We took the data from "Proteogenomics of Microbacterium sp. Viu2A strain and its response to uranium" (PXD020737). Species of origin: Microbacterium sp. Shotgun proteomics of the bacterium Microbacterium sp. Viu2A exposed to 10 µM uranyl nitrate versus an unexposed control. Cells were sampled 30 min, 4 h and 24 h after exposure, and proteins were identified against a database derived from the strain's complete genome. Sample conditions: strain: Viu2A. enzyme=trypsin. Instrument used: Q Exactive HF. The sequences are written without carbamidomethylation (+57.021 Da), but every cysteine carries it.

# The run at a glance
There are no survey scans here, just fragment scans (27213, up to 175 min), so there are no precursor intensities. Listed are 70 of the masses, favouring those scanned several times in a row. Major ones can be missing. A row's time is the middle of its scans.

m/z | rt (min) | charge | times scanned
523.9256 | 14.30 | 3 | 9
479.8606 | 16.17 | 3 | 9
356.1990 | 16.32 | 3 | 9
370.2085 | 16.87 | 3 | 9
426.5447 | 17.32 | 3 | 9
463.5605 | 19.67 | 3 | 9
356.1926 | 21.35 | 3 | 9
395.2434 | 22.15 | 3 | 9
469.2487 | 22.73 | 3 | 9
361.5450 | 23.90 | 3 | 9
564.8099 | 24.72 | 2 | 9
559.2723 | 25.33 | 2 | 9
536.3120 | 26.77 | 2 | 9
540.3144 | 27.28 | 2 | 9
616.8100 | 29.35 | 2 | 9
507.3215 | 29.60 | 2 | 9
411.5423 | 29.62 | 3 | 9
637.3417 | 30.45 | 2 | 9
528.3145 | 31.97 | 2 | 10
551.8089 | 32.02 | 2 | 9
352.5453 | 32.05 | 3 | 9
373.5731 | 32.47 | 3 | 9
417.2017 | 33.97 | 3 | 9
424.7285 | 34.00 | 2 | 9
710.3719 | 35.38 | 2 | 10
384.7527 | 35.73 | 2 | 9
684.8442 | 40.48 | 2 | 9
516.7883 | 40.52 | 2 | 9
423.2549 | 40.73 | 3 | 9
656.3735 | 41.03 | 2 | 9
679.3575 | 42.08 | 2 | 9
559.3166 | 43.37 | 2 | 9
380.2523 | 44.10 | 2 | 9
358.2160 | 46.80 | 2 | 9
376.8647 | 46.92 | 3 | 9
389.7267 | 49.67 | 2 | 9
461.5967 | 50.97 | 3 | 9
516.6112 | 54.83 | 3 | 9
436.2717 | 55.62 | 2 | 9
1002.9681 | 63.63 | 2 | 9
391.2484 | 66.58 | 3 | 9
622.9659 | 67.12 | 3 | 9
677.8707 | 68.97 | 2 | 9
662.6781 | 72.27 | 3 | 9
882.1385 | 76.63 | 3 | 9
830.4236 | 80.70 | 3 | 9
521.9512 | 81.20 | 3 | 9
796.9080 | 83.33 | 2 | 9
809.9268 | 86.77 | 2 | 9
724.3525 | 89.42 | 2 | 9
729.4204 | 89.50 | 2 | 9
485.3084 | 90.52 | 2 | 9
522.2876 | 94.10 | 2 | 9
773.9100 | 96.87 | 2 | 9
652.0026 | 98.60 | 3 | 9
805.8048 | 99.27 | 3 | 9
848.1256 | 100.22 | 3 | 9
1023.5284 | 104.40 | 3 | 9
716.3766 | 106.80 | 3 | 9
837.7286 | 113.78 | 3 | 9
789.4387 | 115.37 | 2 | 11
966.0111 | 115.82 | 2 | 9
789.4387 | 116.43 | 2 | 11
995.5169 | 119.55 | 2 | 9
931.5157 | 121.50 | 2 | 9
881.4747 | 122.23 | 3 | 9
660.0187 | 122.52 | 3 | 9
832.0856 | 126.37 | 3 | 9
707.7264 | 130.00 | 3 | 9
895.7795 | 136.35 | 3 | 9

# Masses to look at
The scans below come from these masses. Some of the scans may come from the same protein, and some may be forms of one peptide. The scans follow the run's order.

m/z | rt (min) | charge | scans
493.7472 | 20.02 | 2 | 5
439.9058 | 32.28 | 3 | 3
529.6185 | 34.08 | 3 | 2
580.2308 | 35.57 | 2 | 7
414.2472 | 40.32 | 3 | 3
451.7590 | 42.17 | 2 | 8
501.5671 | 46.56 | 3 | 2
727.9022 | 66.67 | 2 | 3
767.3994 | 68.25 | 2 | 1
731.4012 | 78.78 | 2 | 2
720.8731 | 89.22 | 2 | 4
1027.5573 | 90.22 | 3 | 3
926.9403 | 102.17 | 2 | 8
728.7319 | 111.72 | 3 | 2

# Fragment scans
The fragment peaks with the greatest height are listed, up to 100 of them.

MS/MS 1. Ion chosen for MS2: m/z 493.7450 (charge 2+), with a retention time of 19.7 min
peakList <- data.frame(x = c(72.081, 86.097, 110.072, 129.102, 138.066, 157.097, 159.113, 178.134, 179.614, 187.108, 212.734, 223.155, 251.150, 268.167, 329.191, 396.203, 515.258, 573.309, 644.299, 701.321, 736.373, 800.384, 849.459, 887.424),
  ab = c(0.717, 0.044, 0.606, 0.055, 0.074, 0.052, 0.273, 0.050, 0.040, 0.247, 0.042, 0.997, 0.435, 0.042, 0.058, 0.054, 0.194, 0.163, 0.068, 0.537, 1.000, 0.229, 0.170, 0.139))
Peak identities: Imm-V at 72.081; a2 at 159.113; b2 at 187.108; b3-H2O at 268.167; y3 at 329.191; y5 at 515.258; y6 at 644.299; y7 at 701.321; y8 at 800.384; y9 at 887.424
Assignment: VSVGEGEGPR 90%
Protein: Pyruvate dehydrogenase (Acetyl-transferring), homodimeric type (aceE, A0ACD4BAR4, Microbacterium maritypicum)

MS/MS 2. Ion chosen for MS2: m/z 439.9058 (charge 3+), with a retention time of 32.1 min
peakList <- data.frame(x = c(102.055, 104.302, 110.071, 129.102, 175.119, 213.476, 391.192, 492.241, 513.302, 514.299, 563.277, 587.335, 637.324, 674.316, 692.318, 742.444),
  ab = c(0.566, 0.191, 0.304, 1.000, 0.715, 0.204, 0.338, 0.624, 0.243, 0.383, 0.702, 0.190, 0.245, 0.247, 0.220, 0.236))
Peak identities: Imm-E at 102.055; y1 at 175.119; y3 at 391.192; y4 at 492.241; b5 at 513.302; y5 at 563.277; y6 at 692.318
Assignment: AKLAEIEATSER 98%
Protein: DUF3071 domain-containing protein (F6W70_08880, A0AAD3X8H6, Microbacterium maritypicum)

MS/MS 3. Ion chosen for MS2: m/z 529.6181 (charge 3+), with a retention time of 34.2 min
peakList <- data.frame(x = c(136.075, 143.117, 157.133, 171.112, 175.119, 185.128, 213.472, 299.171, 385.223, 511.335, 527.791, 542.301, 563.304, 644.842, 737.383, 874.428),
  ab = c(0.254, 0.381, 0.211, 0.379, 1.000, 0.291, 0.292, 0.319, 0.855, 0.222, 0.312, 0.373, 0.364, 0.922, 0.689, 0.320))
Peak identities: Imm-Y at 136.075; a2 at 143.117; b2 at 171.112; y1 at 175.119; b3 at 299.171; y7++ at 385.223; y10++ at 527.791; y5 at 542.301; y11++ at 563.304; y12++ at 644.842; y14++ at 737.383
Assignment: LGQYAAVDARPAAQR 99%
Protein: Glycosyltransferase (NMQ05_11465, A0ACD4B2E7, Microbacterium maritypicum)

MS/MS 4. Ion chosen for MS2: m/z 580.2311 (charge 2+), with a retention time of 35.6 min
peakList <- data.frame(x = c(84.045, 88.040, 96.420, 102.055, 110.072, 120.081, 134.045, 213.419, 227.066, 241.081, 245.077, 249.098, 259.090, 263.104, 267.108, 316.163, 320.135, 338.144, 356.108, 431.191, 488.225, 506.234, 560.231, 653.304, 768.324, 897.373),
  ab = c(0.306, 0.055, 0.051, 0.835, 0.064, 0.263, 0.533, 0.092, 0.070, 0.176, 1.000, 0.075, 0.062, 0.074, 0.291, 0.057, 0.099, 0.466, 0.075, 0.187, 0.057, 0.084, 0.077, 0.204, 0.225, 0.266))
Peak identities: Imm-E-H2O at 84.045; Imm-D at 88.040; a1 at 102.055; Imm-H at 110.072; Imm-F at 120.081; y1 at 134.045; internal EE-H2O at 241.081; y2-H2O at 245.077; b2-H2O at 249.098; internal EE at 259.090; internal FD at 263.104; b2 at 267.108; internal PAF at 316.163; b3-H2O at 320.135; b3 at 338.144; internal PAFD at 431.191; b5-H2O at 488.225; b5 at 506.234; internal PAFDE at 560.231; b6 at 653.304; b7 at 768.324; b8 at 897.373
Assignment: EHAPAFDEED 99%
Protein: Acetolactate synthase (PWF71_09400, A0AAJ5SGX7, Microbacterium maritypicum)

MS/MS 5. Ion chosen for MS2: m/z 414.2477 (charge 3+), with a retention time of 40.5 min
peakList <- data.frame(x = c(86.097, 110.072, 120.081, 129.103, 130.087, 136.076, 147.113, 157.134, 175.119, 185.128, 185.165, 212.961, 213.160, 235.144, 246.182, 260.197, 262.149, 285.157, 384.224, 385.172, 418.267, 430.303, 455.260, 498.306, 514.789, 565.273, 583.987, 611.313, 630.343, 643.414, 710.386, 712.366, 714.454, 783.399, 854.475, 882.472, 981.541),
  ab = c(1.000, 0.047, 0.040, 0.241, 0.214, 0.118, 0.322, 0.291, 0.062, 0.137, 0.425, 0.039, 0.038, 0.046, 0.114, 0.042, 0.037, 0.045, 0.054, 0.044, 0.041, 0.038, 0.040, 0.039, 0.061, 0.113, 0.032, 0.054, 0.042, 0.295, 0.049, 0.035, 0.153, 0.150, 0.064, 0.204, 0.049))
Peak identities: Imm-L/I at 86.097; y1-H2O at 129.103; y1-NH3 at 130.087; y1 at 147.113; a2 at 185.165; b2 at 213.160; y2 at 246.182; internal PDTA at 385.172; y4 at 418.267; b4 at 498.306; y9++ at 514.789; y6 at 630.343
Assignment: LVERIPDTAVK 99%
Protein: indole-3-glycerol-phosphate synthase (trpC1, A0A4Y4B577, Microbacterium maritypicum)

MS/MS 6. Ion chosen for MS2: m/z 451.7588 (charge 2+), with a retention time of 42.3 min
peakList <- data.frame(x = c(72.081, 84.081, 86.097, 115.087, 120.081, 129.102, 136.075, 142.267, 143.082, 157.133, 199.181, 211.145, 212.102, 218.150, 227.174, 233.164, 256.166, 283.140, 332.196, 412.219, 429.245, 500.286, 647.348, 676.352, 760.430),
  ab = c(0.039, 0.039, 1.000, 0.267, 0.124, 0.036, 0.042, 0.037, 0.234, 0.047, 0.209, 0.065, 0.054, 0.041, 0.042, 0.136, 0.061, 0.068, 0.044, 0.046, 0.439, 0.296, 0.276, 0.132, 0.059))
Peak identities: Imm-K-NH3 at 84.081; Imm-L/I at 86.097; a2 at 115.087; Imm-F at 120.081; y1-H2O at 129.102; b2 at 143.082; internal PN at 212.102; y2 at 218.150; b3 at 256.166; internal APN at 283.140; y3 at 332.196; y4-NH3 at 412.219; y4 at 429.245; y5 at 500.286; y6 at 647.348; y7 at 760.430
Assignment: AALFAPNAK 99%
Protein: Acetolactate synthase (PWF71_09400, A0AAJ5SGX7, Microbacterium maritypicum)

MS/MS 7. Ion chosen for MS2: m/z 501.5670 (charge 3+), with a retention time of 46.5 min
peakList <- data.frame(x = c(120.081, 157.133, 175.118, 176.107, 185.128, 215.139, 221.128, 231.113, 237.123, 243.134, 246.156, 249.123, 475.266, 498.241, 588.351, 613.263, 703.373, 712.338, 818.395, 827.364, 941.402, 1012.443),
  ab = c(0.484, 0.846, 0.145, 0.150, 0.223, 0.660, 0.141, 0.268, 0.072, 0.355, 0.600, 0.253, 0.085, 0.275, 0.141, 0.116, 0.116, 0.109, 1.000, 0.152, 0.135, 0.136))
Peak identities: Imm-F at 120.081; y1 at 175.118; a2 at 215.139; internal FT-CO at 221.128; internal FT-H2O at 231.113; b2 at 243.134; y2 at 246.156; internal FT at 249.123; y4 at 498.241; y5 at 613.263; y6 at 712.338; y7 at 827.364; y8 at 941.402; y9 at 1012.443
Assignment: LEFTANDVDHDAR 99%
Protein: DUF3071 domain-containing protein (F6W70_08880, A0AAD3X8H6, Microbacterium maritypicum)

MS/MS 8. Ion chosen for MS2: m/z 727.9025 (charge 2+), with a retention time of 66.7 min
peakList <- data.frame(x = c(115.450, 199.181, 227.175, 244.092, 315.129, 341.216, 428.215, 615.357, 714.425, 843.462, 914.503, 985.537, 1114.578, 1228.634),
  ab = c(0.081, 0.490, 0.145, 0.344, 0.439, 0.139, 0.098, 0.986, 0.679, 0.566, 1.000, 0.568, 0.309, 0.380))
Peak identities: a2 at 199.181; b2 at 227.175; internal NE at 244.092; internal NEA at 315.129; b3 at 341.216; internal LNEA at 428.215; y7 at 615.357; y8 at 714.425; y9 at 843.462; y10 at 914.503; y11 at 985.537; y12 at 1114.578; y13 at 1228.634
Assignment: LLNEAAEVGAGVGVR 99%
Protein: Sugar phosphate isomerase/epimerase (PWF71_12085, A0AAJ5SKD1, Microbacterium maritypicum)

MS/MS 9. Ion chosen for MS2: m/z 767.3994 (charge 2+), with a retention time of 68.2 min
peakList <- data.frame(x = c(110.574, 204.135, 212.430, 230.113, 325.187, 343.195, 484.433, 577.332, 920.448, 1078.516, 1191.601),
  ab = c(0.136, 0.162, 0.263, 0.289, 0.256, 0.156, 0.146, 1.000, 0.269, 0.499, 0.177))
Peak identities: y2 at 204.135; b3 at 230.113; b4-H2O at 325.187; b4 at 343.195; y5 at 577.332; y10 at 920.448; y12 at 1078.516; y13 at 1191.601
Assignment: GATLLGTGGGGDPYIGK 90%
Protein: DUF917 domain-containing protein (NMQ05_03460, A0ACD4B810, Microbacterium maritypicum)

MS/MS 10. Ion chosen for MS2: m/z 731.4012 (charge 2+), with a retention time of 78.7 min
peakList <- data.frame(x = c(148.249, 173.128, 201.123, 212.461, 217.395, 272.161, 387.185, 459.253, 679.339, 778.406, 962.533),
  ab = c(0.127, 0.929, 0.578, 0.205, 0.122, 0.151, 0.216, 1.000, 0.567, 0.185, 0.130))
Peak identities: a2 at 173.128; b2 at 201.123; b3 at 272.161; b4 at 387.185; y5 at 459.253; y7 at 679.339; y8 at 778.406; y10 at 962.533
Assignment: TVADIALVGYPSAGK 99%
Protein: GTPase Obg (obgE, A0AAJ5VDY9, Microbacterium maritypicum)

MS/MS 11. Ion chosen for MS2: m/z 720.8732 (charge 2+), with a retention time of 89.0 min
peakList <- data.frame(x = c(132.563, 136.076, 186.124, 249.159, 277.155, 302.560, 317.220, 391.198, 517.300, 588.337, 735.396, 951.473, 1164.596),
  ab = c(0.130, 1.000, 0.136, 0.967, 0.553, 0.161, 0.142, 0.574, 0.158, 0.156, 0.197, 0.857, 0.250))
Peak identities: Imm-Y at 136.076; a2 at 249.159; b2 at 277.155; y3 at 317.220; b3 at 391.198; y5 at 517.300; y6 at 588.337; y7 at 735.396; y9 at 951.473; y11 at 1164.596
Assignment: LYNVSEFAAEVAK 99%
Protein: SDR family NAD(P)-dependent oxidoreductase (F6W70_08195, A0AAD4A0A2, Microbacterium maritypicum)

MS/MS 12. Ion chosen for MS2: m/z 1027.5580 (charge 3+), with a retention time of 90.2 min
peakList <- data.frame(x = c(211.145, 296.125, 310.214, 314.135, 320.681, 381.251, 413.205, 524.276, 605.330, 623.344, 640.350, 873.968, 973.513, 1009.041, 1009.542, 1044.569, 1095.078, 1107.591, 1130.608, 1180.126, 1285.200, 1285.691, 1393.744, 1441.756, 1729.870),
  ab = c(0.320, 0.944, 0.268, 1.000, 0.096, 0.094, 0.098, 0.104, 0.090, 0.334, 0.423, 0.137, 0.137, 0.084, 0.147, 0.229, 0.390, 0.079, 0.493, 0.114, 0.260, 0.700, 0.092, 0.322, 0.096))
Peak identities: no ion series assigned
Assignment: no reliable match

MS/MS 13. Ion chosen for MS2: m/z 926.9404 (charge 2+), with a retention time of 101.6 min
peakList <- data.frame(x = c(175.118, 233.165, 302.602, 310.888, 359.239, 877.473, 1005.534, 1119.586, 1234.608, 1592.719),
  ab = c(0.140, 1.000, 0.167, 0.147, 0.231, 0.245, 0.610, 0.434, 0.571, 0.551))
Peak identities: y1 at 175.118; a2 at 233.165; y3 at 359.239; y7 at 877.473; y9 at 1005.534; y10 at 1119.586; y11 at 1234.608; y14 at 1592.719
Assignment: FIDDQDNGAEEFLALR 90%
Protein: Ketol-acid reductoisomerase (ilvC, A0ACD4B1R5, Microbacterium maritypicum)

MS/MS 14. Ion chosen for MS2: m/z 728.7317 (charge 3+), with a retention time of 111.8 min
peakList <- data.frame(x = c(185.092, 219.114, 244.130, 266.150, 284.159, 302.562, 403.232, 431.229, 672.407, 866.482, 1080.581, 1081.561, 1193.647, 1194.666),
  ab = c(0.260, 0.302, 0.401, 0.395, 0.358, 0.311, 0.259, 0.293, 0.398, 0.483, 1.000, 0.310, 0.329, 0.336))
Peak identities: internal PS at 185.092; internal FA at 219.114; b3 at 244.130; internal VPS-H2O at 266.150; internal VPS at 284.159; internal PSVF at 431.229; y6 at 672.407; y8 at 866.482; y10 at 1080.581; y11 at 1193.647
Assignment: SGVFAVPSVFIVDGHPLSSLR 90%
Protein: Transcriptional regulator (MLI01_10960, A0A4Y4B345, Microbacterium maritypicum)

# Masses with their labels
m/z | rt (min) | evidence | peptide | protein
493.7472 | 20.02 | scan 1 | VSVGEGEGPR | aceE
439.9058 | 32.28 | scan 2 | AKLAEIEATSER | DUF3071 domain-containing protein (A0AAD3X8H6)
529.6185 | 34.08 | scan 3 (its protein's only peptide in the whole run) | LGQYAAVDARPAAQR | Glycosyltransferase (A0ACD4B2E7) (rests on one peptide)
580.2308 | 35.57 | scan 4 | EHAPAFDEED | Acetolactate synthase (A0AAJ5SGX7)
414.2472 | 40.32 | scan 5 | LVERIPDTAVK | trpC1
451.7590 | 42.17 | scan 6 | AALFAPNAK | Acetolactate synthase (A0AAJ5SGX7)
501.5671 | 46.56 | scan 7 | LEFTANDVDHDAR | DUF3071 domain-containing protein (A0AAD3X8H6)
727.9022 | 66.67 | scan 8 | LLNEAAEVGAGVGVR | Sugar phosphate isomerase/epimerase (A0AAJ5SKD1)
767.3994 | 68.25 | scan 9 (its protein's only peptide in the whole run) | GATLLGTGGGGDPYIGK | DUF917 domain-containing protein (A0ACD4B810) (rests on one peptide)
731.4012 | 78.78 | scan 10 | TVADIALVGYPSAGK | obgE
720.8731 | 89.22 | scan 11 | LYNVSEFAAEVAK | SDR family NAD(P)-dependent oxidoreductase (A0AAD4A0A2)
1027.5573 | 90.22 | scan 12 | unknown | -
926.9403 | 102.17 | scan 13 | FIDDQDNGAEEFLALR | ilvC
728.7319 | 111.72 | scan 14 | SGVFAVPSVFIVDGHPLSSLR | Transcriptional regulator (A0A4Y4B345)

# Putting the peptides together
- Scans 2 and 7: 2 peptides of DUF3071 domain-containing protein (F6W70_08880, A0AAD3X8H6, Microbacterium maritypicum). These scans cover residues 124-135 and 149-161 of its 349 residues.
- Scans 4 and 6: 2 peptides of Acetolactate synthase (PWF71_09400, A0AAJ5SGX7, Microbacterium maritypicum). These scans cover residues 307-315 and 591-600 of its 600 residues.